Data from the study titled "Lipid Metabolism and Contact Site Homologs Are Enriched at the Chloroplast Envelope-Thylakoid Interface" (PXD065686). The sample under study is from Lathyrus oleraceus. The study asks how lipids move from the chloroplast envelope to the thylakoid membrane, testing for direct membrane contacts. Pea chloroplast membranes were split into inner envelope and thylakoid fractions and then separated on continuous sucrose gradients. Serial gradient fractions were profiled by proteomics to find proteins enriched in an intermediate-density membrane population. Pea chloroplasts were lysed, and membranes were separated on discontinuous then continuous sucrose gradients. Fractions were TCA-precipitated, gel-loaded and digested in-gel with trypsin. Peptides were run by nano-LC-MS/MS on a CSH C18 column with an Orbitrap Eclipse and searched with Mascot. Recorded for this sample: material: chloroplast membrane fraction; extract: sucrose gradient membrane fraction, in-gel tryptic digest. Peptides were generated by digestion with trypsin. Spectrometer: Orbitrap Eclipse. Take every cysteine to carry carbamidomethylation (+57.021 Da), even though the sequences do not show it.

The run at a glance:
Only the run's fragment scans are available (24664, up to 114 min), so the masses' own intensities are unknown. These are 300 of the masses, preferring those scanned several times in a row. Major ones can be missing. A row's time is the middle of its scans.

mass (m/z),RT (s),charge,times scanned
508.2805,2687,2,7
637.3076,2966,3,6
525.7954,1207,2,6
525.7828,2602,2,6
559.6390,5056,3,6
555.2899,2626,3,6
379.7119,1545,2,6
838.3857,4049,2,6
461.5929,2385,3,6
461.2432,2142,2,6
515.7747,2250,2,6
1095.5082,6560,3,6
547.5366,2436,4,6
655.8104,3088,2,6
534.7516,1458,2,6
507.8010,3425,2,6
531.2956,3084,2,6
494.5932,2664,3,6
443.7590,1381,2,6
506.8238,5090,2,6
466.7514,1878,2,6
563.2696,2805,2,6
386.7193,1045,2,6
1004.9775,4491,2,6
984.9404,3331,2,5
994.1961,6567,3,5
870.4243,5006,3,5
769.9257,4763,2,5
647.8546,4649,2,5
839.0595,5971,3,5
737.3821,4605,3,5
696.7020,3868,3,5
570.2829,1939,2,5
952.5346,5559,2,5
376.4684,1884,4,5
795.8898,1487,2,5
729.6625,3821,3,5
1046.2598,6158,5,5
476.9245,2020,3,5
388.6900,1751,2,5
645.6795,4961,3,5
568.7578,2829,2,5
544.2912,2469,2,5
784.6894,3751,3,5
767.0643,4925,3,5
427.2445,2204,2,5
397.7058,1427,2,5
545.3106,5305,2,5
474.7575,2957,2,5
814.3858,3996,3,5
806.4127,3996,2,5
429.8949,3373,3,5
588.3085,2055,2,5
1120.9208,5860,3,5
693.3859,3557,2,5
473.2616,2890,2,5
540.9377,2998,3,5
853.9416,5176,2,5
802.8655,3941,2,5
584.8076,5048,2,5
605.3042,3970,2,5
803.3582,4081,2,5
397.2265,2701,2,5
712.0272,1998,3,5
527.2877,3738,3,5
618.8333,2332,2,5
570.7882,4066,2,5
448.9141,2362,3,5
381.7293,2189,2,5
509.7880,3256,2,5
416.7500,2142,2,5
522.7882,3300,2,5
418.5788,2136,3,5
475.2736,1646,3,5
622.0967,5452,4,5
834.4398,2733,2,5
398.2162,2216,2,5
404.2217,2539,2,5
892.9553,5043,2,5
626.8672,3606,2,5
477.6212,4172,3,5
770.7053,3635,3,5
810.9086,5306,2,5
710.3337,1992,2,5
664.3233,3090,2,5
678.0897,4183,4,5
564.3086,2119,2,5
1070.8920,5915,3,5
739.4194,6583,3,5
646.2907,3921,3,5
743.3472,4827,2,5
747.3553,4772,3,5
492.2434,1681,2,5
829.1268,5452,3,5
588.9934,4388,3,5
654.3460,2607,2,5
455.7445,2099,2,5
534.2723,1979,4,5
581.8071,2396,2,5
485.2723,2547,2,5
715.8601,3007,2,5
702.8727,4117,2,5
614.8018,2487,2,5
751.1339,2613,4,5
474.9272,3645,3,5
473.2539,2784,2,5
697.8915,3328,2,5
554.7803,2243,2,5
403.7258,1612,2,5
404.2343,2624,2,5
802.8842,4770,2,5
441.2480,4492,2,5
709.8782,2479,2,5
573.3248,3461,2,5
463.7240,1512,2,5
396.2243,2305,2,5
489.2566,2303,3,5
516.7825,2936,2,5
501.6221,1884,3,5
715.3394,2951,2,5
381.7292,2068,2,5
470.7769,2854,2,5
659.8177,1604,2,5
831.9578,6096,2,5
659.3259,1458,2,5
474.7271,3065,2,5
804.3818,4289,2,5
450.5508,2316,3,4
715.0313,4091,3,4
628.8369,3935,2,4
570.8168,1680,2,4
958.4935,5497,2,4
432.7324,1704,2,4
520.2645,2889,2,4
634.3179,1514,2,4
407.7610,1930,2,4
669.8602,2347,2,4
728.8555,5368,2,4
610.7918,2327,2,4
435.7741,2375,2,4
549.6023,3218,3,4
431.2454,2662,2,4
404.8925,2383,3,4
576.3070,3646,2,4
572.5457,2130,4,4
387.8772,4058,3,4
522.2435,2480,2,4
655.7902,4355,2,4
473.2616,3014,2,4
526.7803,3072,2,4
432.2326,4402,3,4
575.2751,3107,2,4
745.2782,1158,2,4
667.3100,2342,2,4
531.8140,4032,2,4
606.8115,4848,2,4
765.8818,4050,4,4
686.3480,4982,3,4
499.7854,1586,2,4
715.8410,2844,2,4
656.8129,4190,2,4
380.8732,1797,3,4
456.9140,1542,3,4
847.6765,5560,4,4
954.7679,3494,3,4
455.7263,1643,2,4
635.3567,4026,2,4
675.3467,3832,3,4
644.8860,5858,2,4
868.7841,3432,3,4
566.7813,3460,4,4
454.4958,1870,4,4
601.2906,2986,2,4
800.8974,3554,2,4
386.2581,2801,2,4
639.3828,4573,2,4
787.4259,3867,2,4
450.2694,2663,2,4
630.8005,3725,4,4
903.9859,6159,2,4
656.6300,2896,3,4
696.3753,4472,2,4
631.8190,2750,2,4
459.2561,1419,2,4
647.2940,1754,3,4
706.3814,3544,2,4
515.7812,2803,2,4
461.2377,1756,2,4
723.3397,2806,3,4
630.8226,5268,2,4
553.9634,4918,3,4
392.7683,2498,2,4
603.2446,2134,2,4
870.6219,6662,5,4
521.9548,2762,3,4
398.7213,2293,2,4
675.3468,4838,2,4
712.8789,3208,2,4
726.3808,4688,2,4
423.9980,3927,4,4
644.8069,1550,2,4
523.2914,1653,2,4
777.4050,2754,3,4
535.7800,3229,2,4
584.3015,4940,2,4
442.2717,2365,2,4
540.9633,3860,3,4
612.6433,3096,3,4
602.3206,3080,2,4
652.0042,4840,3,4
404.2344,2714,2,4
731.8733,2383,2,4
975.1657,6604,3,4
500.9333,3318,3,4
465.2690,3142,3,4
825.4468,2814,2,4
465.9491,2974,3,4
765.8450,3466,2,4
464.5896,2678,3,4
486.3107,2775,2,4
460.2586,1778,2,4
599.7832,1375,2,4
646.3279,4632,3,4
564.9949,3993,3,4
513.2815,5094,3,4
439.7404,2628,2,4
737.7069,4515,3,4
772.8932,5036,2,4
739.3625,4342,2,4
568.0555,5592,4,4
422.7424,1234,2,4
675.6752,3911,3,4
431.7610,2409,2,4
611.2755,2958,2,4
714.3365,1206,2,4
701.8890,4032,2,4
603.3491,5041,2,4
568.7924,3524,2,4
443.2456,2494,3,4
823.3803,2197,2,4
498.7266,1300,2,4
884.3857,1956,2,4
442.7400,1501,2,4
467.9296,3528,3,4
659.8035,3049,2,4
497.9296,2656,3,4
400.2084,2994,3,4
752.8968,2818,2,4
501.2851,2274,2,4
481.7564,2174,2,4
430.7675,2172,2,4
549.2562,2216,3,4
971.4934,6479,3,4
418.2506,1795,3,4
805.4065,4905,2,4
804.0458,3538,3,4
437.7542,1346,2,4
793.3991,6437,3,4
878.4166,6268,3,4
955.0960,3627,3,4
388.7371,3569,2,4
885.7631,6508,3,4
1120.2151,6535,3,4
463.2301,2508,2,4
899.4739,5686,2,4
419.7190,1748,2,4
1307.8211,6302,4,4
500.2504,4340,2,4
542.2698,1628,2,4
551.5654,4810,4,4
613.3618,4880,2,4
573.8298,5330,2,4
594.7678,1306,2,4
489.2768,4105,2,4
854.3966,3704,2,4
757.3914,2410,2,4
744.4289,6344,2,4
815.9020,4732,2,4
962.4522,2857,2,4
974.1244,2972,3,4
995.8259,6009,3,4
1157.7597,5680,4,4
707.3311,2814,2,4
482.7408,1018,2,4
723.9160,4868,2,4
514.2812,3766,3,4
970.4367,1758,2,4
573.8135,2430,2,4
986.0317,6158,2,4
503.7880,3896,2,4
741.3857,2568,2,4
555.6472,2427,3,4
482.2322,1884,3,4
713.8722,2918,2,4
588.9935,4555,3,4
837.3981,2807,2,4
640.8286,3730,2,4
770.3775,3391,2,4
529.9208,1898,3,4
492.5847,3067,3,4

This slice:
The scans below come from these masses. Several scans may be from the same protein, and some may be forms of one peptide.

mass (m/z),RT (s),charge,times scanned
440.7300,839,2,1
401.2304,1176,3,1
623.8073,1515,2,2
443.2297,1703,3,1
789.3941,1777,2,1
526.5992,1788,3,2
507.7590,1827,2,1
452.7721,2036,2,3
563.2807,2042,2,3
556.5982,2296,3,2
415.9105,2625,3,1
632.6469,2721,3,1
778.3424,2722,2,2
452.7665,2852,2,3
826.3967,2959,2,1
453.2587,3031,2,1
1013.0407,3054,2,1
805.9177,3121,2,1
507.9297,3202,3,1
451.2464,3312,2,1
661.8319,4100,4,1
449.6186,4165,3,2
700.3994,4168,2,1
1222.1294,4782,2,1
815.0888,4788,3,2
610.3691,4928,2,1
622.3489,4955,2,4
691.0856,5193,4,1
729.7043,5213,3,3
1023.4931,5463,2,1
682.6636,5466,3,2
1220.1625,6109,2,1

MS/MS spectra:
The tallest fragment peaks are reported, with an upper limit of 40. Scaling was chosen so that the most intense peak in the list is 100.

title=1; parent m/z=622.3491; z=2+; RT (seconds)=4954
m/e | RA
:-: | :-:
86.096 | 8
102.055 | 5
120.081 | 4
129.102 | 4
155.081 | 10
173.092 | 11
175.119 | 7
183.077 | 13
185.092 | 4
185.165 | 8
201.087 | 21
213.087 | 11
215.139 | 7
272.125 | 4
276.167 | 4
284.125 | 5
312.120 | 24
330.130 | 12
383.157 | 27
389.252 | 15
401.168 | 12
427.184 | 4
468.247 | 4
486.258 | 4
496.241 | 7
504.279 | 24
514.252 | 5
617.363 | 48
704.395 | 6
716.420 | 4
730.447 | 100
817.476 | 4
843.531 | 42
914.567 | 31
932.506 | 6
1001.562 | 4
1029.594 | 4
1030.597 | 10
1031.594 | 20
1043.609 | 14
Hits:
* EAEAILLDITR	0.99
Fragment matches:
86.096: immonium L/I
102.055: a1+
173.092: a2+
175.119: y1+
183.077: b2-H2O+
201.087: b2+
215.139: internal IT
272.125: internal AEA
276.167: y2+
312.120: b3-H2O+
330.130: b3+
383.157: b4-H2O+
389.252: y3+
401.168: b4+
486.258: a5+
496.241: b5-H2O+
504.279: y4+
514.252: b5+
617.363: y5+
730.447: y6+
843.531: y7+
914.567: y8+
1043.609: y9+

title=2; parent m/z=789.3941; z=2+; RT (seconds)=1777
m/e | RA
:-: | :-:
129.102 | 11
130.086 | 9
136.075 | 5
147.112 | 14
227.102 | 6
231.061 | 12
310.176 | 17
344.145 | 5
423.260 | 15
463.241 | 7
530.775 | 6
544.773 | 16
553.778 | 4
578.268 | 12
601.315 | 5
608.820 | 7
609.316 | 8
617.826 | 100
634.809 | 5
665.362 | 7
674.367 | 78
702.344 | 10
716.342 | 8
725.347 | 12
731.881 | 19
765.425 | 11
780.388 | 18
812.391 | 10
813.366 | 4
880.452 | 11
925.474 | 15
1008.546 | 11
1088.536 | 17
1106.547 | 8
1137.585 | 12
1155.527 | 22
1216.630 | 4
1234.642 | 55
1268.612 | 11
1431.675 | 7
Hits:
* DDLPEKDRADLYK	0.99
Fragment matches:
129.102: y1-H2O+
130.086: y1-NH3+
136.075: immonium Y
147.112: y1+
227.102: internal PE
231.061: b2+
310.176: y2+
344.145: b3+
423.260: y3+
578.268: b10++
608.820: y10-H2O++
609.316: y10-H2O++ isotope
617.826: y10++
634.809: b11++
665.362: y11-H2O++
674.367: y11++
716.342: b12++
731.881: y12++
765.425: y6+
780.388: precursor-H2O++
813.366: b7+
880.452: y7+
1008.546: y8+
1137.585: y9+
1155.527: b10+
1216.630: y10-H2O+
1234.642: y10+
1268.612: b11+
1431.675: b12+

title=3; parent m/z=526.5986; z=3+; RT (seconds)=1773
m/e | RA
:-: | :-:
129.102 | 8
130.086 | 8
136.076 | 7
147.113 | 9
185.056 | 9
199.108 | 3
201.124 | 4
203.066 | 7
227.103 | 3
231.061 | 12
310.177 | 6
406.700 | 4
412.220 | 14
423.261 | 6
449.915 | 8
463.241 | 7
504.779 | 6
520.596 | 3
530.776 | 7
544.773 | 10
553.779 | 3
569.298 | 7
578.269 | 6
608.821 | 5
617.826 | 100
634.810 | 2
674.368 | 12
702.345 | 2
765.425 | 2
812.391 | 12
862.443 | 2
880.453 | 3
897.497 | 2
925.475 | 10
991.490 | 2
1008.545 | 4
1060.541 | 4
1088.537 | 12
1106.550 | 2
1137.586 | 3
The same neutral mass as scan 2, in a different charge state and at about the same time. Shared peaks include scan 2's y2+, y3+, y6+, y7+, y8+, y9+, y10++ and y11++.
Hits:
* DDLPEKDRADLYK	0.99
Fragment matches:
129.102: y1-H2O+
130.086: y1-NH3+
136.076: immonium Y
147.113: y1+
199.108: internal PE-CO
203.066: a2+
227.103: internal PE
231.061: b2+
310.177: y2+
412.220: y10+++
423.261: y3+
449.915: y11+++
504.779: y8++
520.596: precursor-H2O+++
569.298: y9++
578.269: b10++
608.821: y10-H2O++
617.826: y10++
634.810: b11++
674.368: y11++
765.425: y6+
862.443: y7-H2O+
880.453: y7+
1008.545: y8+
1137.586: y9+

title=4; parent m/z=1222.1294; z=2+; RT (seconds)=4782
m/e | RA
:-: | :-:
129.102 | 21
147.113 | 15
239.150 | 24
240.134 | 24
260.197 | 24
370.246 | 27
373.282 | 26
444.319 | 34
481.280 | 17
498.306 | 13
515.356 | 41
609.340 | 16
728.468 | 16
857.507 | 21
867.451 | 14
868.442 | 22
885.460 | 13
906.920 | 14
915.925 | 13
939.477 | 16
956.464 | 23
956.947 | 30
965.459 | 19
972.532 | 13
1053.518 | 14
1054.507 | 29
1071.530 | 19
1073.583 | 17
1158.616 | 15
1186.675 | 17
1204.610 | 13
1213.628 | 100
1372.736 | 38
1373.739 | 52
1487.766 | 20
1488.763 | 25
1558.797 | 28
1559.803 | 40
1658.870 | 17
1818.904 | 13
Hits:
* QKLQQCVADGELTDENVAALLK	0.99
Fragment matches:
129.102: y1-H2O+
147.113: y1+
239.150: b2-H2O+
240.134: b2-NH3+
260.197: y2+
370.246: b3+
373.282: y3+
444.319: y4+
481.280: b4-NH3+
498.306: b4+
515.356: y5+
609.340: b5-NH3+
728.468: y7+
857.507: y8+
867.451: b7-H2O+
868.442: b7-NH3+
885.460: b7+
906.920: b16-NH3++
939.477: b8-NH3+
972.532: y9+
1053.518: b9-H2O+
1054.507: b9-NH3+
1071.530: b9+
1073.583: y10+
1186.675: y11+
1213.628: precursor-NH3++
1372.736: y13+
1373.739: y13+ isotope
1487.766: y14+
1488.763: y14+ isotope
1558.797: y15+
1559.803: y15+ isotope

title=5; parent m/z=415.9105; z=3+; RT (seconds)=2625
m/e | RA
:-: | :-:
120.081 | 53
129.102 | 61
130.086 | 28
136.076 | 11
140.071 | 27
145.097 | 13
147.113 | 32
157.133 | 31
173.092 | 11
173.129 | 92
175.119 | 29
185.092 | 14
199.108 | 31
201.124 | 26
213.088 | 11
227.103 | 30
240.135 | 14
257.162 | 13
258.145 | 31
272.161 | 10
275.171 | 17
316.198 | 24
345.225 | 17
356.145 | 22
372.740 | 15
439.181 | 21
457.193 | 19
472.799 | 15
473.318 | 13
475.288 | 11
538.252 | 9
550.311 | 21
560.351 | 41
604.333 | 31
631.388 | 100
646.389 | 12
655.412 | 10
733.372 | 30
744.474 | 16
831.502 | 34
Hits:
* ETALSIASKAVR	0.99
Fragment matches:
175.119: y1+
213.088: b2-H2O+
257.162: y2-NH3+
272.161: internal ALS
316.198: y6++
345.225: y3+
372.740: y7++
472.799: y9++
473.318: y4+
560.351: y5+
631.388: y6+
744.474: y7+
831.502: y8+

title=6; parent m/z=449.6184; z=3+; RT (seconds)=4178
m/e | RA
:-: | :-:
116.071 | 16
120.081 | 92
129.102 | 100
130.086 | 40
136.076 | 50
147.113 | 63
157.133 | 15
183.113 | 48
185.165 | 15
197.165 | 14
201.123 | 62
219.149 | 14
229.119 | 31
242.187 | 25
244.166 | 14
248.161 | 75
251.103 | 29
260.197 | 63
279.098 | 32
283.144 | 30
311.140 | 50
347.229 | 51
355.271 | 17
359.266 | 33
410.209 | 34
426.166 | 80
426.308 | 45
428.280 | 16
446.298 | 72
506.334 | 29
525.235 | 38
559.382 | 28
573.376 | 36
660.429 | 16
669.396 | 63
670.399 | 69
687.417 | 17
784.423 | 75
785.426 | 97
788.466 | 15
Hits:
* KLIAFNTLVVTK	0.99
Fragment matches:
116.071: y2-NH3++
120.081: immonium F
129.102: y1-H2O+
130.086: y1-NH3+
147.113: y1+
183.113: internal VT-H2O
201.123: internal VT
242.187: b2+
248.161: y2+
347.229: y3+
355.271: b3+
426.308: b4+
446.298: y4+
559.382: y5+
573.376: b5+
660.429: y6+
670.399: b6-NH3+
687.417: b6+
788.466: b7+
Looks chimeric with: LDYFVIK (2+, m/z 449.26): b2+ 229.119, y2+ 260.197, y3+ 359.266, y4+ 506.334, y5+ 669.396, y6+ 784.423

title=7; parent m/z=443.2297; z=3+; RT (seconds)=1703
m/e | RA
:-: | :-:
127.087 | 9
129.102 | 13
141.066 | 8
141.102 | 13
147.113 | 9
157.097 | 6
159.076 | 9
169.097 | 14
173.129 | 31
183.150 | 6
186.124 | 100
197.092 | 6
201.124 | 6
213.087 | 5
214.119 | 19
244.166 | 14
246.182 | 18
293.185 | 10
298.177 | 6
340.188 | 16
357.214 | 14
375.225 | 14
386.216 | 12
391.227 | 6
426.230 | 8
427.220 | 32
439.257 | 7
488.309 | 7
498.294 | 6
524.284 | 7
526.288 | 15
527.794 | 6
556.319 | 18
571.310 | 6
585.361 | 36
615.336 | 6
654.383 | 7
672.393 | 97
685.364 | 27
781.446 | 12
Hits:
* GESPDVKIEEPK	0.90
Fragment matches:
129.102: y1-H2O+
147.113: y1+
159.076: a2+
244.166: y2+
527.794: y9++
571.310: y10++
615.336: y5+
Looks chimeric with: NVSPIEVK (2+, m/z 443.26): b2+ 214.119, y2+ 246.182, y3+ 375.225, y4+ 488.309, y5+ 585.361, y6+ 672.393

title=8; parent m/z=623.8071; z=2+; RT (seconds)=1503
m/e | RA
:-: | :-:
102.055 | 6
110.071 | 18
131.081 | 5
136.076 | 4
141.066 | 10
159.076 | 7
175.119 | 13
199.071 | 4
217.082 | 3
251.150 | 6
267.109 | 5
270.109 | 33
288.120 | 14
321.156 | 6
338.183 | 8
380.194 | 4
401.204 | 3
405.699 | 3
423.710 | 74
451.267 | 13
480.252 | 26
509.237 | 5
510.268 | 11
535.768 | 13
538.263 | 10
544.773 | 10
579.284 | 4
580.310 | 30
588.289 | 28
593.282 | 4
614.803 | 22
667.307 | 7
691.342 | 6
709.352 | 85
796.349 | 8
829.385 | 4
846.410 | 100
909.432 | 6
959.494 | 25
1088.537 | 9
Hits:
* ASELHEEIYR	0.99
Fragment matches:
102.055: immonium E
110.071: immonium H
131.081: a2+
136.076: immonium Y
141.066: b2-H2O+
159.076: b2+
175.119: y1+
199.071: internal SE-H2O
217.082: internal SE
251.150: internal LH
267.109: internal HE
270.109: b3-H2O+
288.120: b3+
321.156: y2-NH3+
338.183: y2+
380.194: internal ELH
401.204: b4+
423.710: y6++
451.267: y3+
480.252: y7++
509.237: internal ELHE
510.268: a5+
535.768: y8-H2O++
538.263: b5+
544.773: y8++
579.284: y9-H2O++
580.310: y4+
588.289: y9++
614.803: precursor-H2O++
667.307: b6+
691.342: y5-H2O+
709.352: y5+
796.349: b7+
829.385: y6-NH3+
846.410: y6+
909.432: b8+
959.494: y7+
1088.537: y8+

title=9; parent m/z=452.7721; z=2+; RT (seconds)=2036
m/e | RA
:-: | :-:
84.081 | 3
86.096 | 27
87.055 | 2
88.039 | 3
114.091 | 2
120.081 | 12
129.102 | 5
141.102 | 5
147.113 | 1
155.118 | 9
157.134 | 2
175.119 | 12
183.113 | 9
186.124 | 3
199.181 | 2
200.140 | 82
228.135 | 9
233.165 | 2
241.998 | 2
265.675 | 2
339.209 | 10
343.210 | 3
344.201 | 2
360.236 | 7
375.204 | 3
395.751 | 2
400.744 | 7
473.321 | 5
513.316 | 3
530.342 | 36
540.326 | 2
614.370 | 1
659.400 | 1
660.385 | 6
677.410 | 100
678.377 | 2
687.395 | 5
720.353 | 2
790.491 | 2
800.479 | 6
Hits:
* NIFGLGKR	0.99
Fragment matches:
84.081: immonium K-NH3
86.096: immonium L/I
87.055: a1+
120.081: immonium F
175.119: y1+
186.124: internal GK
200.140: a2+
228.135: b2+
265.675: y5++
339.209: y6++
343.210: y3-NH3+
360.236: y3+
375.204: b3+
395.751: y7++
473.321: y4+
513.316: y5-NH3+
530.342: y5+
660.385: y6-NH3+
677.410: y6+
790.491: y7+

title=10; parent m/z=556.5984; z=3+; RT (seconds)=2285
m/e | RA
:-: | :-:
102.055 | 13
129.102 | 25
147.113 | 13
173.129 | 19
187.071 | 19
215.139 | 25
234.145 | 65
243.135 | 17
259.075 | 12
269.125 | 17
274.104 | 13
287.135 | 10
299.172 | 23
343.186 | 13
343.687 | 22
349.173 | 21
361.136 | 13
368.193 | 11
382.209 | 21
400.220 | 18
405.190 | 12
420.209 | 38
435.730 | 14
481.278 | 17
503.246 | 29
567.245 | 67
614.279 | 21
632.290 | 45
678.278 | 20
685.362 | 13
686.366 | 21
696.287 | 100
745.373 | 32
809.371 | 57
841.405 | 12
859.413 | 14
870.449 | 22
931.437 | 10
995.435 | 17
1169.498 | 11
Hits:
* LGQTVSSGELEM(+15.99)ADSK	0.99
Fragment matches:
102.055: immonium E
129.102: y1-H2O+
147.113: y1+
187.071: internal GE
215.139: internal EL-CO
234.145: y2+
243.135: internal EL
269.125: internal GQT-H2O
274.104: internal SGE
287.135: internal GQT
299.172: b3+
349.173: y3+
361.136: internal SSGE
382.209: b4-H2O+
400.220: b4+
405.190: y7++
420.209: y4+
481.278: b5-H2O+
503.246: y5-CH4SO+
567.245: y5+
632.290: y6-CH4SO+
678.278: y6-H2O+
696.287: y6+
745.373: y7-CH4SO+
809.371: y7+
841.405: b9-H2O+
859.413: b9+
931.437: y9-CH4SO+
995.435: y9+
1169.498: y11+

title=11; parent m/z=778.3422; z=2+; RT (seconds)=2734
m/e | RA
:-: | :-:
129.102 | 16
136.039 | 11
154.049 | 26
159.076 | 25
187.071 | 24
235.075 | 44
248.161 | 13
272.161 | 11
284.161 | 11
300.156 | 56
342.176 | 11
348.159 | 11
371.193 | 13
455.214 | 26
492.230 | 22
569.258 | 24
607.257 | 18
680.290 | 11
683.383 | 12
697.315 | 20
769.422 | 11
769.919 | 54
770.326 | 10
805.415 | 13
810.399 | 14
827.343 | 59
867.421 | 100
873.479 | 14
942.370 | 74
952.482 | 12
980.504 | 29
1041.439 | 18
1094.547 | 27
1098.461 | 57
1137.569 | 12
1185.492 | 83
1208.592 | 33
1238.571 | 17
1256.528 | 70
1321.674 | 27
Hits:
* DAIASGVDGYDDETK	0.99
Fragment matches:
129.102: y1-H2O+
159.076: a2+
187.071: b2+
248.161: y2+
272.161: a3+
300.156: b3+
371.193: b4+
492.230: y4+
607.257: y5+
770.326: y6+
827.343: y7+
942.370: y8+
1041.439: y9+
1098.461: y10+
1185.492: y11+
1256.528: y12+

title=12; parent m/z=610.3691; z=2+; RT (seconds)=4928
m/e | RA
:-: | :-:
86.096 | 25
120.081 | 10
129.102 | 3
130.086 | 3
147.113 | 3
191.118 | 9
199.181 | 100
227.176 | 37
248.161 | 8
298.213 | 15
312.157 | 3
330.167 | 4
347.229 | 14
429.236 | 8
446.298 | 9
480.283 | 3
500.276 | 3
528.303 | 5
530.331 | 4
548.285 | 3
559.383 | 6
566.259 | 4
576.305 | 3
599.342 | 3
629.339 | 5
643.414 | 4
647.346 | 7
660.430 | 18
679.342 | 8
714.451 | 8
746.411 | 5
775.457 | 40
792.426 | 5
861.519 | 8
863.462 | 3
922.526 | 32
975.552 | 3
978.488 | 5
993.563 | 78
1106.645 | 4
Compared with scan 6, the neutral mass is about 127.11 Da lighter. Recurring here: that scan's y1+, y2+, y3+, y4+, y5+ and y6+.
Hits:
* LIAFN(+0.98)TLVVTK	0.99
Fragment matches:
86.096: immonium L/I
120.081: immonium F
129.102: y1-H2O+
130.086: y1-NH3+
147.113: y1+
199.181: a2+
227.176: b2+
248.161: y2+
298.213: b3+
312.157: internal N(+0.98)TL-H2O
330.167: internal N(+0.98)TL
347.229: y3+
429.236: internal N(+0.98)TLV
446.298: y4+
559.383: y5+
660.430: y6+
775.457: y7+
922.526: y8+
975.552: y9-H2O+
993.563: y9+
1106.645: y10+

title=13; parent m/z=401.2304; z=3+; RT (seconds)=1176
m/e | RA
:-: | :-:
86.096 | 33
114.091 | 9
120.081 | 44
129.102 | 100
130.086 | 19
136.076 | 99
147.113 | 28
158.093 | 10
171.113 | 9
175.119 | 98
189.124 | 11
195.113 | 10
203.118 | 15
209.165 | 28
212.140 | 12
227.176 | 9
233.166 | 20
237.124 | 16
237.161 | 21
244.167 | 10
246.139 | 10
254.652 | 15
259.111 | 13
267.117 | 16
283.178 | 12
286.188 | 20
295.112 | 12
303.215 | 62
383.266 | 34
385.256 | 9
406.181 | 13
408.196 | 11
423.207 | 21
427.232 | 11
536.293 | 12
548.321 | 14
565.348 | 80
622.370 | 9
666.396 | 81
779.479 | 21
Hits:
* KM(+15.99)FITYVKR	0.99
Fragment matches:
86.096: immonium L/I
120.081: immonium F
136.076: immonium Y
158.093: y1-NH3+
175.119: y1+
212.140: b2-CH4SO+
259.111: b2-NH3+
267.117: internal M(+15.99)F-CO
283.178: y4++
286.188: y2-NH3+
295.112: internal M(+15.99)F
303.215: y2+
385.256: y3-NH3+
406.181: b3-NH3+
408.196: internal M(+15.99)FI
423.207: b3+
536.293: b4+
548.321: y4-NH3+
565.348: y4+
666.396: y5+
779.479: y6+

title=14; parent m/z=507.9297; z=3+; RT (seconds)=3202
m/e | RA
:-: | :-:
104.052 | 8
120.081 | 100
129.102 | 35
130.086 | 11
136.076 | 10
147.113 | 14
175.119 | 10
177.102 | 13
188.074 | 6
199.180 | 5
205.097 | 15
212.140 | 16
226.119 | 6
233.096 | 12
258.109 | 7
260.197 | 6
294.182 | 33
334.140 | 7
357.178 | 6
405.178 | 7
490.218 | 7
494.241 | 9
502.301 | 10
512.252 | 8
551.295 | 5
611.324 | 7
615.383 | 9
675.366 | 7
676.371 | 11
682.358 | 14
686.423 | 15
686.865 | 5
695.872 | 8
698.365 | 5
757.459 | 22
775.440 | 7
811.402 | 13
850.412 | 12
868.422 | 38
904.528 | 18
Hits:
* MEDNKFAALNQLK	0.99
Fragment matches:
104.052: immonium M
120.081: immonium F
129.102: y1-H2O+
130.086: y1-NH3+
147.113: y1+
233.096: a2+
260.197: y2+
502.301: y4+
615.383: y5+
686.423: y6+
686.865: y12-H2O++
695.872: y12++
757.459: y7+
904.528: y8+

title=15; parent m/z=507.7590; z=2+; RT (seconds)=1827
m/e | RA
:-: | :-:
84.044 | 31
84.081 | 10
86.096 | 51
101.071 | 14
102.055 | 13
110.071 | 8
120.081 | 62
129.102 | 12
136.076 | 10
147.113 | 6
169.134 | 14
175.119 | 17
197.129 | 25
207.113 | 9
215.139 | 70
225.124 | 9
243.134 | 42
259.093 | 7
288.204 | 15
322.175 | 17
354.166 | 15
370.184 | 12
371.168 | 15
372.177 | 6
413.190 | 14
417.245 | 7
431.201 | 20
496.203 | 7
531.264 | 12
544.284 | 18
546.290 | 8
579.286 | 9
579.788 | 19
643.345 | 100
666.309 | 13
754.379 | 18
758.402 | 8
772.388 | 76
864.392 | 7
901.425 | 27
Hits:
* IEEPEEIR	0.99
Fragment matches:
84.044: immonium E-H2O
86.096: immonium L/I
102.055: immonium E
175.119: y1+
215.139: a2+
225.124: b2-H2O+
243.134: b2+
259.093: internal EE
288.204: y2+
322.175: y5++
354.166: b3-H2O+
372.177: b3+
417.245: y3+
546.290: y4+
643.345: y5+
754.379: y6-H2O+
772.388: y6+
901.425: y7+

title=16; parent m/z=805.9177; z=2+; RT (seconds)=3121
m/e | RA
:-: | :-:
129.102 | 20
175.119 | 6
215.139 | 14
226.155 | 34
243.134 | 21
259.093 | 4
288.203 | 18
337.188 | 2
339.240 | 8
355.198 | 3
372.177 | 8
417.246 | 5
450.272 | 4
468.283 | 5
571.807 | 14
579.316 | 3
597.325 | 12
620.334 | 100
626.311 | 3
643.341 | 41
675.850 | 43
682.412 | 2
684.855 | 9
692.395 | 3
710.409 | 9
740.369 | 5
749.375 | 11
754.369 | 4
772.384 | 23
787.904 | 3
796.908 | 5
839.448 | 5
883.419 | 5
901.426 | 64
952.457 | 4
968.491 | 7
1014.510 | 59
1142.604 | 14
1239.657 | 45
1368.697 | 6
Against scan 15, this peptide measures about 596.32 Da heavier. The peaks in common include scan 15's b2+, b3+, y1+, y2+, y3+, y5+, y6+ and y7+. Shifted by that mass, divided by the ion's charge: scan 15's y4+ to 1142.604 (y9+ here), y5++ to 620.334 (y10++ here).
Hits:
* IEEPKIEEPEEIR	0.99
Fragment matches:
175.119: y1+
215.139: a2+
226.155: internal PK
243.134: b2+
259.093: internal EE
288.203: y2+
337.188: internal EPK-H2O
339.240: internal PKI
355.198: internal EPK
372.177: b3+
417.246: y3+
468.283: internal EPKI
571.807: y9++
579.316: b5-H2O+
597.325: b5+
620.334: y10++
626.311: y5-NH3+
643.341: y5+
675.850: y11-H2O++
682.412: a6+
684.855: y11++
692.395: b6-H2O+
710.409: b6+
740.369: y12-H2O++
749.375: y12++
754.369: y6-H2O+
772.384: y6+
796.908: precursor-H2O++
839.448: b7+
883.419: y7-H2O+
901.426: y7+
968.491: b8+
1014.510: y8+
1142.604: y9+
1239.657: y10+
1368.697: y11+

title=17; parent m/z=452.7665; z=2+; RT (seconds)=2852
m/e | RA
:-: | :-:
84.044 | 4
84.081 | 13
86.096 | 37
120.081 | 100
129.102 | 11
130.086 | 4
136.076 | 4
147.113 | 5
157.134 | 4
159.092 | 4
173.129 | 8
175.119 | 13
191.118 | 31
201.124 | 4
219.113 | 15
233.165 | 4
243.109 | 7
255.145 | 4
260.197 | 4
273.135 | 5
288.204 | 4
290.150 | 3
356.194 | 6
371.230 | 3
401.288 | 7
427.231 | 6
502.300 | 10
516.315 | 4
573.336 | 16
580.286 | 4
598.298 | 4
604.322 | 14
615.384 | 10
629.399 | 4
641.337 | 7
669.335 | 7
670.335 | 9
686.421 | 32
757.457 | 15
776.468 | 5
Relative to scan 14, this peptide measures about 617.25 Da lighter. The peaks in common include that scan's y1+, y2+, y4+, y5+, y6+ and y7+.
Hits:
* FAALNQLK	0.99
Fragment matches:
84.044: immonium Q-NH3
84.081: immonium K-NH3
86.096: immonium L/I
120.081: immonium F
129.102: y1-H2O+
130.086: y1-NH3+
147.113: y1+
191.118: a2+
219.113: b2+
243.109: internal NQ
260.197: y2+
290.150: b3+
356.194: internal LNQ
371.230: y3-NH3+
427.231: internal ALNQ
502.300: y4+
615.384: y5+
686.421: y6+
757.457: y7+
Looks chimeric with: RPGGETAIGDIIR (3+, m/z 452.25): y1+ 175.119, y2+ 288.204, y3+ 401.288, y4+ 516.315, y5+ 573.336, b6+ 598.298, b7+ 669.335

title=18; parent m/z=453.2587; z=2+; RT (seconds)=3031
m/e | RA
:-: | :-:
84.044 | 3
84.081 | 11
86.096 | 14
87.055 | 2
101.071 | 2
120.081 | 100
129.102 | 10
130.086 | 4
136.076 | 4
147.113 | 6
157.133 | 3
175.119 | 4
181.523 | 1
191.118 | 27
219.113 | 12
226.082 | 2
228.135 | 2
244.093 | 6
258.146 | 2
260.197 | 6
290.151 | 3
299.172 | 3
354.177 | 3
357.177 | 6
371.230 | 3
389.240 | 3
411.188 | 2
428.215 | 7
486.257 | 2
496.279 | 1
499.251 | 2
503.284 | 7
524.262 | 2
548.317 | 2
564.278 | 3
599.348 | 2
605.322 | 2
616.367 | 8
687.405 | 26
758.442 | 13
Against scan 17, this peptide measures about 0.98 Da heavier. Shared peaks include that scan's b2+, b3+, y1+ and y2+. Shifted by that mass: that scan's y4+ to 503.284, y5+ to 616.367, y6+ to 687.405, y7+ to 758.442.
Hits:
* FAALNQ(+0.98)LK	0.90
* FAALN(+0.98)QLK	0.05
The fragments leave the site open.
Fragment matches under the best match:
84.081: immonium K-NH3
86.096: immonium L/I
87.055: immonium N
120.081: immonium F
129.102: y1-H2O+
130.086: y1-NH3+
147.113: y1+
191.118: a2+
219.113: b2+
228.135: internal LN
244.093: internal NQ(+0.98)
260.197: y2+
290.151: b3+
299.172: internal ALN
357.177: internal LNQ(+0.98)
371.230: y3-H2O+
389.240: y3+
428.215: internal ALNQ(+0.98)
486.257: y4-NH3+
503.284: y4+
616.367: y5+
687.405: y6+
758.442: y7+

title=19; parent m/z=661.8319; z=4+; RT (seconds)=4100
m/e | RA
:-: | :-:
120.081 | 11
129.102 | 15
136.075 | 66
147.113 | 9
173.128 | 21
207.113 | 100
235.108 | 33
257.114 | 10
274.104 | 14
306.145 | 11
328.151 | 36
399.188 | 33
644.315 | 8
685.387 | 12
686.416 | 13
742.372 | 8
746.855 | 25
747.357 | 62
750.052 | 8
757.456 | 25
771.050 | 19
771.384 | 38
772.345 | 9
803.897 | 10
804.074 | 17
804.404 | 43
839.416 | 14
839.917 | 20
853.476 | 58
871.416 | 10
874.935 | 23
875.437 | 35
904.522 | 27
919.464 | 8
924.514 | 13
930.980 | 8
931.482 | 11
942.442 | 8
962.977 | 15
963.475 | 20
Against scan 14, this peptide measures about 1122.53 Da heavier. Shared peaks include that scan's y1+, y6+, y7+ and y8+.
Hits:
* AYVSDALSSGRM(+15.99)EDNKFAALNQLK	0.90
Fragment matches:
120.081: immonium F
129.102: y1-H2O+
136.075: immonium Y
147.113: y1+
207.113: a2+
235.108: b2+
274.104: internal SDA
686.416: y6+
757.456: y7+
771.050: y21+++
771.384: y21+++ isotope
804.074: y22+++
804.404: y22+++ isotope
904.522: y8+
919.464: y16++
930.980: y17-CH4SO++
931.482: y17-CH4SO++ isotope
962.977: y17++
963.475: y17++ isotope

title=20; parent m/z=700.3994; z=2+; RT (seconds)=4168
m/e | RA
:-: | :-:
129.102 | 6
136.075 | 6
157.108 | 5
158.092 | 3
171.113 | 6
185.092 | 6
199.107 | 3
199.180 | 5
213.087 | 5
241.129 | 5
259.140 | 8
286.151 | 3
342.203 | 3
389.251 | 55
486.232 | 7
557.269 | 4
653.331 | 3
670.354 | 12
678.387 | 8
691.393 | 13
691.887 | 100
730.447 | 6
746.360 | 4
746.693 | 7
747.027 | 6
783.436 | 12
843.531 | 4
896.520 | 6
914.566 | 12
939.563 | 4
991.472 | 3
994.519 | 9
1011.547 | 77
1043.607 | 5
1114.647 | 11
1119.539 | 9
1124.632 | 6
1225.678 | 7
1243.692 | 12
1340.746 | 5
Relative to scan 1, this peptide measures about 156.10 Da heavier. The peaks in common include scan 1's y3+, y6+, y7+, y8+ and y9+. Shifted by that mass: scan 1's b3+ to 486.232 (b4+ here), b4+ to 557.269 (b5+ here), b5+ to 670.354 (b6+ here).
Hits:
* REAEAILLDITR	0.99
Fragment matches:
157.108: y1-H2O+
158.092: y1-NH3+
259.140: y2-NH3+
286.151: b2+
342.203: internal LLD
389.251: y3+
486.232: b4+
557.269: b5+
653.331: b6-NH3+
670.354: b6+
691.393: precursor-H2O++
691.887: precursor-NH3++
730.447: y6+
783.436: b7+
843.531: y7+
896.520: b8+
914.566: y8+
994.519: b9-NH3+
1011.547: b9+
1043.607: y9+
1114.647: y10+
1124.632: b10+
1225.678: b11+
1243.692: y11+

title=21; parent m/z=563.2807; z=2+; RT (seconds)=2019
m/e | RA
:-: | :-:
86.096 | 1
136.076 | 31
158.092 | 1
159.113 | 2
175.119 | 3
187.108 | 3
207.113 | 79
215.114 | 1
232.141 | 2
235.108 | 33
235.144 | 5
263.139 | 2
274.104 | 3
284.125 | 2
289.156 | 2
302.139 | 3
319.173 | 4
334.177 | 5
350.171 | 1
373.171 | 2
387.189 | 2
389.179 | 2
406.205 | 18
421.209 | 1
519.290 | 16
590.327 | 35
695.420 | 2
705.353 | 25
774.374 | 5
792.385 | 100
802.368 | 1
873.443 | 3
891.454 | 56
Hits:
* AYVSDALSSGR	0.99
Fragment matches:
86.096: immonium L/I
136.076: immonium Y
158.092: y1-NH3+
159.113: internal VS-CO
175.119: y1+
187.108: internal VS
207.113: a2+
215.114: y2-NH3+
232.141: y2+
235.108: b2+
235.144: internal YV-CO
263.139: internal YV
274.104: internal SDA
319.173: y3+
334.177: b3+
350.171: internal YVS
373.171: internal VSDA
387.189: internal SDAL
389.179: y4-NH3+
406.205: y4+
421.209: b4+
519.290: y5+
590.327: y6+
705.353: y7+
774.374: y8-H2O+
792.385: y8+
873.443: y9-H2O+
891.454: y9+

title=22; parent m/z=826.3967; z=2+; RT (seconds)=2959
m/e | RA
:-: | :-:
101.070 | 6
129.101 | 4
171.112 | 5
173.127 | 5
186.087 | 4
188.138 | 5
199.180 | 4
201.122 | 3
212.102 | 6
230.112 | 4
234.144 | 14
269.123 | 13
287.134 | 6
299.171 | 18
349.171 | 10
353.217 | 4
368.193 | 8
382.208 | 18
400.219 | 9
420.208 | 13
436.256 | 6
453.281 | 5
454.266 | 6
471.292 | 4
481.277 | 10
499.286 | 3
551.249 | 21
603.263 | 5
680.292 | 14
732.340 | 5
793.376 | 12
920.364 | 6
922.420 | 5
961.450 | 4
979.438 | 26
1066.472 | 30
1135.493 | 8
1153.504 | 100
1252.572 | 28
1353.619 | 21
Against scan 10, the neutral mass is about 15.99 Da lighter. The peaks in common include that scan's b3+, b4+, y2+, y3+ and y4+. Moved by the same mass: that scan's y5+ to 551.249, y6+ to 680.292, y7+ to 793.376, y9+ to 979.438, y11+ to 1153.504.
Hits:
* LGQTVSSGELEMADSK	0.99
Fragment matches:
101.070: immonium Q
129.101: y1-H2O+
171.112: b2+
173.127: internal TV-CO
186.087: internal GQ
201.122: internal TV
212.102: internal QT-H2O
230.112: internal QT
234.144: y2+
269.123: internal GQT-H2O
287.134: internal GQT
299.171: b3+
349.171: y3+
382.208: b4-H2O+
400.219: b4+
420.208: y4+
471.292: a5+
481.277: b5-H2O+
499.286: b5+
551.249: y5+
680.292: y6+
732.340: y14-H2O++
793.376: y7+
922.420: y8+
979.438: y9+
1066.472: y10+
1135.493: y11-H2O+
1153.504: y11+
1252.572: y12+
1353.619: y13+

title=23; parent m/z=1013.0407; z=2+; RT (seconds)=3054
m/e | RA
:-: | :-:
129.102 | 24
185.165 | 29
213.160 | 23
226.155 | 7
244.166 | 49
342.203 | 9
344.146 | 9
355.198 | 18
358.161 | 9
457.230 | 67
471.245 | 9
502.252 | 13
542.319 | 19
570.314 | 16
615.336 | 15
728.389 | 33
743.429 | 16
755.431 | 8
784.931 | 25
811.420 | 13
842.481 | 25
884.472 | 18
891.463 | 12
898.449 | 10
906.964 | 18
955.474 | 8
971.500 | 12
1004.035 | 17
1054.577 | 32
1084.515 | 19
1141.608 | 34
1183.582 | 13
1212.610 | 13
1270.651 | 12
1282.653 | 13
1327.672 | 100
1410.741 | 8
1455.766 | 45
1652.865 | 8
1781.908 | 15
Hits:
* LVEDIKGESPDVKIEEPK	0.99
Fragment matches:
129.102: y1-H2O+
185.165: a2+
213.160: b2+
226.155: y2-H2O+
244.166: y2+
342.203: b3+
344.146: internal VED
355.198: y3-H2O+
358.161: internal EDI
457.230: b4+
502.252: y4+
542.319: a5+
570.314: b5+
615.336: y5+
728.389: y13++
743.429: y6+
755.431: b7+
784.931: y14++
884.472: b8+
891.463: b16++
898.449: y16-NH3++
906.964: y16++
971.500: b9+
1004.035: precursor-H2O++
1054.577: y9+
1141.608: y10+
1183.582: b11+
1270.651: y11+
1282.653: b12+
1327.672: y12+
1410.741: b13+
1455.766: y13+
1652.865: b15+
1781.908: b16+

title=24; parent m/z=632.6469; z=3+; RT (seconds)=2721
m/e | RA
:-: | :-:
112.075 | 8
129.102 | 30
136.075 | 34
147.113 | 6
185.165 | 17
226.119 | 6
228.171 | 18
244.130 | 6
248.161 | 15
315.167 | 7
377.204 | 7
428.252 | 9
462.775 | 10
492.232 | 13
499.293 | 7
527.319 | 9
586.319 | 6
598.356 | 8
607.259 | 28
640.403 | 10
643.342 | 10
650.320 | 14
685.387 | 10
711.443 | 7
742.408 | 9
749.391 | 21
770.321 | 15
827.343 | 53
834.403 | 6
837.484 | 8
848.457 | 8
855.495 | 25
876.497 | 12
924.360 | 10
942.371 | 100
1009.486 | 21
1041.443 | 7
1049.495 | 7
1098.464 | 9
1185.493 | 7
Against scan 11, the neutral mass is about 340.25 Da heavier. Shared peaks include that scan's y4+, y5+, y6+, y7+, y8+, y9+, y10+ and y11+. Shifted by that mass: that scan's b2+ to 527.319 (b5+ here), b3+ to 640.403 (b6+ here), b4+ to 711.443 (b7+ here).
Hits:
* IVKDAIASGVDGYDDETK	0.99
Fragment matches:
129.102: y1-H2O+
136.075: immonium Y
147.113: y1+
185.165: a2+
228.171: internal VK
244.130: internal KD
248.161: y2+
315.167: internal KDA
377.204: y3+
428.252: b9++
492.232: y4+
527.319: b5+
607.259: y5+
640.403: b6+
711.443: b7+
770.321: y6+
827.343: y7+
837.484: b9-H2O+
855.495: b9+
924.360: y8-H2O+
942.371: y8+
1041.443: y9+
1098.464: y10+
1185.493: y11+

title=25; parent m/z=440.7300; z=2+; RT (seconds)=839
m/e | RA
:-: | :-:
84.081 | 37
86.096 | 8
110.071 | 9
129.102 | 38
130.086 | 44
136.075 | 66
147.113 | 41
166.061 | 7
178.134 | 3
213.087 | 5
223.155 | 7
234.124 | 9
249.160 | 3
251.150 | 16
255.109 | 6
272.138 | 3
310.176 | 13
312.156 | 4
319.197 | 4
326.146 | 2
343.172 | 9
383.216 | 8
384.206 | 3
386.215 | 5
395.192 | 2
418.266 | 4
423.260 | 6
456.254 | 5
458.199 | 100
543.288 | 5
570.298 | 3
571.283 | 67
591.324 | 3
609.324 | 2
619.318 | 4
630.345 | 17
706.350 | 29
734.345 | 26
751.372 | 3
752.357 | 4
Relative to scan 2, the neutral mass is about 697.33 Da lighter. Recurring here: that scan's y1+, y2+ and y3+. Moved by the same mass, divided by the ion's charge: that scan's b10+ to 458.199 (b4+ here), b11+ to 571.283 (b5+ here), b12+ to 734.345 (b6+ here), y12++ to 383.216 (y6++ here).
Hits:
* DRADLYK	0.99
Fragment matches:
84.081: immonium K-NH3
86.096: immonium L/I
129.102: y1-H2O+
130.086: y1-NH3+
136.075: immonium Y
147.113: y1+
255.109: b2-NH3+
272.138: b2+
310.176: y2+
326.146: b3-NH3+
343.172: b3+
383.216: y6++
423.260: y3+
456.254: internal RADL
458.199: b4+
543.288: a5+
571.283: b5+
609.324: y5+
706.350: a6+
734.345: b6+

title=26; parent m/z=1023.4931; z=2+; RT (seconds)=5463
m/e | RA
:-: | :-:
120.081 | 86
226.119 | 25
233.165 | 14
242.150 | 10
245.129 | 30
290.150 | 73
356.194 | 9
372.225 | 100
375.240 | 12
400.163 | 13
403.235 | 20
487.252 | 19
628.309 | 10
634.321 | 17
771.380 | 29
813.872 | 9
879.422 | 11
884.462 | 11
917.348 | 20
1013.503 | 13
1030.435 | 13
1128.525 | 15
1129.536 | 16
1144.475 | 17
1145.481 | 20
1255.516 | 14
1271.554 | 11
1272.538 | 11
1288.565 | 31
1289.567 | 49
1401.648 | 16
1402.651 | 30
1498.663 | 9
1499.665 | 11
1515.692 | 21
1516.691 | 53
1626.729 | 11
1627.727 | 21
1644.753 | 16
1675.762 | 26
Hits:
* AAFLQNLCDELHFDPQK	0.99
Fragment matches:
120.081: immonium F
226.119: internal PQ
242.150: internal LQ
290.150: b3+
356.194: internal LQN
372.225: y3+
375.240: a4+
400.163: internal HFD
403.235: b4+
487.252: y4+
628.309: b6-NH3+
634.321: y5+
771.380: y6+
813.872: y13-NH3++
884.462: y7+
1013.503: y8+
1128.525: y9+
1129.536: y9+ isotope
1288.565: y10+
1289.567: y10+ isotope
1401.648: y11+
1498.663: y12-NH3+
1499.665: y12-NH3+ isotope
1515.692: y12+
1626.729: y13-NH3+
1627.727: y13-NH3+ isotope

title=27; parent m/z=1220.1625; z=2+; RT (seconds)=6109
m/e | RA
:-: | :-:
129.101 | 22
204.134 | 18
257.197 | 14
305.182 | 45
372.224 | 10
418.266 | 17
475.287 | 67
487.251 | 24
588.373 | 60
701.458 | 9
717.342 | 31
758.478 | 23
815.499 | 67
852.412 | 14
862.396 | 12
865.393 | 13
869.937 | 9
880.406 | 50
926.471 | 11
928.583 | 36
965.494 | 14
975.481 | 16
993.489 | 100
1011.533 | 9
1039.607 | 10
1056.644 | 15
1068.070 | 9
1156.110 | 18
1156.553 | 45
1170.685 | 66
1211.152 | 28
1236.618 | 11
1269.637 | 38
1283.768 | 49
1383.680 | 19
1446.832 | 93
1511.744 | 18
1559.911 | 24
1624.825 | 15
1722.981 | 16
Hits:
* KKDDTEYIYLNQLGGILGLTGK	0.99
Fragment matches:
129.101: y1-H2O+
204.134: y2+
257.197: b2+
305.182: y3+
372.224: b3+
418.266: y4+
475.287: y5+
487.251: b4+
588.373: y6+
701.458: y7+
717.342: b6+
758.478: y8+
815.499: y9+
852.412: a7+
862.396: b7-H2O+
869.937: b15++
880.406: b7+
926.471: b16++
928.583: y10+
965.494: a8+
975.481: b8-H2O+
993.489: b8+
1011.533: b18++
1039.607: y11-NH3+
1056.644: y11+
1068.070: b19++
1156.110: y21++
1156.553: b9+
1170.685: y12+
1211.152: precursor-H2O++
1269.637: b10+
1283.768: y13+
1383.680: b11+
1446.832: y14+
1511.744: b12+
1559.911: y15+
1624.825: b13+
1722.981: y16+

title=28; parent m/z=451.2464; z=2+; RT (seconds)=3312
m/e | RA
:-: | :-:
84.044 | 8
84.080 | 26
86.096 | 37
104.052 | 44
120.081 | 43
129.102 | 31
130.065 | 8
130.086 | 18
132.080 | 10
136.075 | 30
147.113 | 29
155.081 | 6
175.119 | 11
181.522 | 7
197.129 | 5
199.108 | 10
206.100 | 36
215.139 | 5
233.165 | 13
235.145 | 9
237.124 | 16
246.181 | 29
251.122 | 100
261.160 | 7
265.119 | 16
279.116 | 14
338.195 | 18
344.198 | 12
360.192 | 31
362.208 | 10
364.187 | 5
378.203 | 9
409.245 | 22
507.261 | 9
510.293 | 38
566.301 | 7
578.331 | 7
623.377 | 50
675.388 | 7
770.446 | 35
Hits:
* MFITYVK	0.99
Fragment matches:
84.080: immonium K-NH3
86.096: immonium L/I
104.052: immonium M
120.081: immonium F
129.102: y1-H2O+
130.086: y1-NH3+
136.075: immonium Y
147.113: y1+
197.129: internal IT-H2O
215.139: internal IT
233.165: internal FI-CO
237.124: internal TY-CO
246.181: y2+
251.122: a2+
261.160: internal FI
265.119: internal TY
279.116: b2+
344.198: internal FIT-H2O
360.192: internal ITY-H2O
362.208: internal FIT
364.187: internal TYV
378.203: internal ITY
409.245: y3+
510.293: y4+
623.377: y5+
770.446: y6+

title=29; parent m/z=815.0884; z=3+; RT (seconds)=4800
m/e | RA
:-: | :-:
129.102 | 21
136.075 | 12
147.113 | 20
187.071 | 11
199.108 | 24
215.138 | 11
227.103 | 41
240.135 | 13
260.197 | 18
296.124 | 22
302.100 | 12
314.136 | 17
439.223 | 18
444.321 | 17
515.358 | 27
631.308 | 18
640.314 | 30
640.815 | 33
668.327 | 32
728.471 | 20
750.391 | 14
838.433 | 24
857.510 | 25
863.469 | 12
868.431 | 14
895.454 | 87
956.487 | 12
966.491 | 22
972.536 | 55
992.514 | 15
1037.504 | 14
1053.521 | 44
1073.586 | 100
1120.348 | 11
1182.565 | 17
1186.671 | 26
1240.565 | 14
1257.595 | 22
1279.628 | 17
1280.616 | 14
Same neutral mass as scan 4, at another charge and at about the same time. Recurring here: scan 4's y2+, y4+, y5+, y7+, y8+, y9+, y10+ and y11+.
Hits:
* QKLQQCVADGELTDENVAALLK	0.99
Fragment matches:
129.102: y1-H2O+
147.113: y1+
187.071: internal AD
215.138: internal LT
240.135: b2-NH3+
260.197: y2+
302.100: internal DGE
444.321: y4+
515.358: y5+
728.471: y7+
857.510: y8+
868.431: b7-NH3+
956.487: b8+
972.536: y9+
1037.504: y19++
1053.521: b9-H2O+
1073.586: y10+
1186.671: y11+
1240.565: b11-NH3+
1257.595: b11+

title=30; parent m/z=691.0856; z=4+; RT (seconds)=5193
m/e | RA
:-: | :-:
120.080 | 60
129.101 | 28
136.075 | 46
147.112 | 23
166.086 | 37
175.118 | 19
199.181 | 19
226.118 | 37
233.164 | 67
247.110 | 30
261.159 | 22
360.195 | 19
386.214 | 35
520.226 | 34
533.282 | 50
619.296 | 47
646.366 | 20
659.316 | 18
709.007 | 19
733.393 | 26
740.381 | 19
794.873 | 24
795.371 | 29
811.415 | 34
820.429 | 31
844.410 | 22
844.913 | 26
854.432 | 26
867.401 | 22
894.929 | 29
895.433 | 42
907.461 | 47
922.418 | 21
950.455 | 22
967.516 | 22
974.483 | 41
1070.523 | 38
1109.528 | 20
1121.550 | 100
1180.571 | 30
Hits:
* VM(+15.99)LCVPQQTVEAAHAEICGNLFEK isolated at M+1	0.98
Fragment matches:
120.080: immonium F
129.101: y1-H2O+
147.112: y1+
247.110: b2+
360.195: b3+
520.226: b4+
619.296: b5+
659.316: y11++
794.873: y14++
795.371: y14++ isotope
844.410: b7+
867.401: y7+
894.929: y16++
895.433: y16++ isotope
950.455: y17-NH3++
1109.528: y9+
1180.571: y10+

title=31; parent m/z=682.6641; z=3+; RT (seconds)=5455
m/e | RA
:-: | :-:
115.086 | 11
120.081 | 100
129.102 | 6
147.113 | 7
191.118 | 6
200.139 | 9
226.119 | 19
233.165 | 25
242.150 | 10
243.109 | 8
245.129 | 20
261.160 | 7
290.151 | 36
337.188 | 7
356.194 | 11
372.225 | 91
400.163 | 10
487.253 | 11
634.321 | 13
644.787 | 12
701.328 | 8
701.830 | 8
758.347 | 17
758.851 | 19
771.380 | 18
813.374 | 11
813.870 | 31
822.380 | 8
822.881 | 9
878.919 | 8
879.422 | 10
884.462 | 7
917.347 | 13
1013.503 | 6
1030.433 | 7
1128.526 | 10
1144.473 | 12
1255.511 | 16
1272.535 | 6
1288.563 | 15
The same neutral mass as scan 26, at another charge and at about the same time. Shared peaks include that scan's y3+, y4+, y5+, y6+, y7+, y8+, y9+ and y10+.
Hits:
* AAFLQNLCDELHFDPQK	0.99
Fragment matches:
115.086: a2+
120.081: immonium F
129.102: y1-H2O+
147.113: y1+
226.119: internal PQ
233.165: internal FL-CO
242.150: internal LQ
243.109: internal QN
261.160: internal FL
290.151: b3+
356.194: internal LQN
372.225: y3+
400.163: internal HFD
487.253: y4+
634.321: y5+
644.787: y10++
701.328: y11++
701.830: y11++ isotope
758.347: y12++
758.851: y12++ isotope
771.380: y6+
813.374: y13-H2O++
813.870: y13-NH3++
822.380: y13++
822.881: y13++ isotope
878.919: y14++
879.422: y14++ isotope
884.462: y7+
1013.503: y8+
1128.526: y9+
1288.563: y10+

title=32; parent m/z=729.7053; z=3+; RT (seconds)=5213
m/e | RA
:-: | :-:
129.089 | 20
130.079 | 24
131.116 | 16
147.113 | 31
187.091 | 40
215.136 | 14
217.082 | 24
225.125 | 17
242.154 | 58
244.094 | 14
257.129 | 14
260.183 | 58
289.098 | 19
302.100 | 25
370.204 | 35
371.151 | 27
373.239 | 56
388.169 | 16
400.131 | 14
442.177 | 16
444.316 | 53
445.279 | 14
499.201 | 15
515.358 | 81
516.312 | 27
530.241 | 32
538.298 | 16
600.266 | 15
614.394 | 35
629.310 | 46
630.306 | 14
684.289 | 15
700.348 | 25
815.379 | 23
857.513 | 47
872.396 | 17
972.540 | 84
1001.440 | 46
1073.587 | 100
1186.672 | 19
Against scan 29, the neutral mass is about 256.15 Da lighter. Recurring here: scan 29's y1+, y4+, y5+, y8+, y9+, y10+ and y11+. Moved by the same mass: that scan's b8+ to 700.348 (b6+ here), b11+ to 1001.440 (b9+ here).
Hits:
* LQQCVADGELTDENVAALLK	0.99
Fragment matches:
147.113: y1+
217.082: internal TD
225.125: b2-NH3+
242.154: b2+
244.094: internal EN
289.098: internal QC
302.100: internal DGE
388.169: internal QCV
444.316: y4+
515.358: y5+
530.241: b4+
629.310: b5+
700.348: b6+
815.379: b7+
857.513: y8+
872.396: b8+
972.540: y9+
1001.440: b9+
1073.587: y10+
1186.672: y11+

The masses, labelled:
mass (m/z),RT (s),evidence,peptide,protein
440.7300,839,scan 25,DRADLYK,TIC110
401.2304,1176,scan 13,KM(+15.99)FITYVKR,TIC110
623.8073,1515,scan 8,ASELHEEIYR,TIC110
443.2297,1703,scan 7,GESPDVKIEEPK,TIC110
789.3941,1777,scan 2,DDLPEKDRADLYK,TIC110
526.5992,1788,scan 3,DDLPEKDRADLYK,TIC110
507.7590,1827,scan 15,IEEPEEIR,TIC110
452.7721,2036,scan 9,NIFGLGKR,TIC110
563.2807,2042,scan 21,AYVSDALSSGR,TIC110
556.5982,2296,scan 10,LGQTVSSGELEM(+15.99)ADSK,TIC110
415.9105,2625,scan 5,ETALSIASKAVR,TIC110
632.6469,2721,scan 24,IVKDAIASGVDGYDDETK,TIC110
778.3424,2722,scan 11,DAIASGVDGYDDETK,TIC110
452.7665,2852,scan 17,FAALNQLK,TIC110
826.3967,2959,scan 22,LGQTVSSGELEMADSK,TIC110
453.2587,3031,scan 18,FAALNQ(+0.98)LK (site uncertain),TIC110
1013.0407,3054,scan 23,LVEDIKGESPDVKIEEPK,TIC110
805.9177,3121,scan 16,IEEPKIEEPEEIR,TIC110
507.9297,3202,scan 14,MEDNKFAALNQLK,TIC110
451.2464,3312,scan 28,MFITYVK,TIC110
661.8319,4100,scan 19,AYVSDALSSGRM(+15.99)EDNKFAALNQLK,TIC110
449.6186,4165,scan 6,KLIAFNTLVVTK,TIC110
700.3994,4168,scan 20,REAEAILLDITR,TIC110
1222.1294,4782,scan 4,QKLQQCVADGELTDENVAALLK,TIC110
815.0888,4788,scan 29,QKLQQCVADGELTDENVAALLK,TIC110
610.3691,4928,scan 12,LIAFN(+0.98)TLVVTK,TIC110
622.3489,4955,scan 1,EAEAILLDITR,TIC110
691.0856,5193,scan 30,VM(+15.99)LCVPQQTVEAAHAEICGNLFEK isolated at M+1,TIC110
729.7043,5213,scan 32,LQQCVADGELTDENVAALLK,TIC110
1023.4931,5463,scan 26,AAFLQNLCDELHFDPQK,TIC110
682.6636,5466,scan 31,AAFLQNLCDELHFDPQK,TIC110
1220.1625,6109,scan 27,KKDDTEYIYLNQLGGILGLTGK,TIC110

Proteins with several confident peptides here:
- Scans 1, 2, 3, 4, 5, 6, 7, 8, 9, 10, 11, 12, 13, 14, 15, 16, 17, 18, 19, 20, 21, 22, 23, 24, 25, 26, 27, 28, 29, 30, 31 and 32: 27 peptides of Protein TIC110, chloroplastic (TIC110, O24303). These scans cover residues 410-452, 459-523, 526-567, 582-602, 618-655, 693-705 and 728-749 of its 996 residues.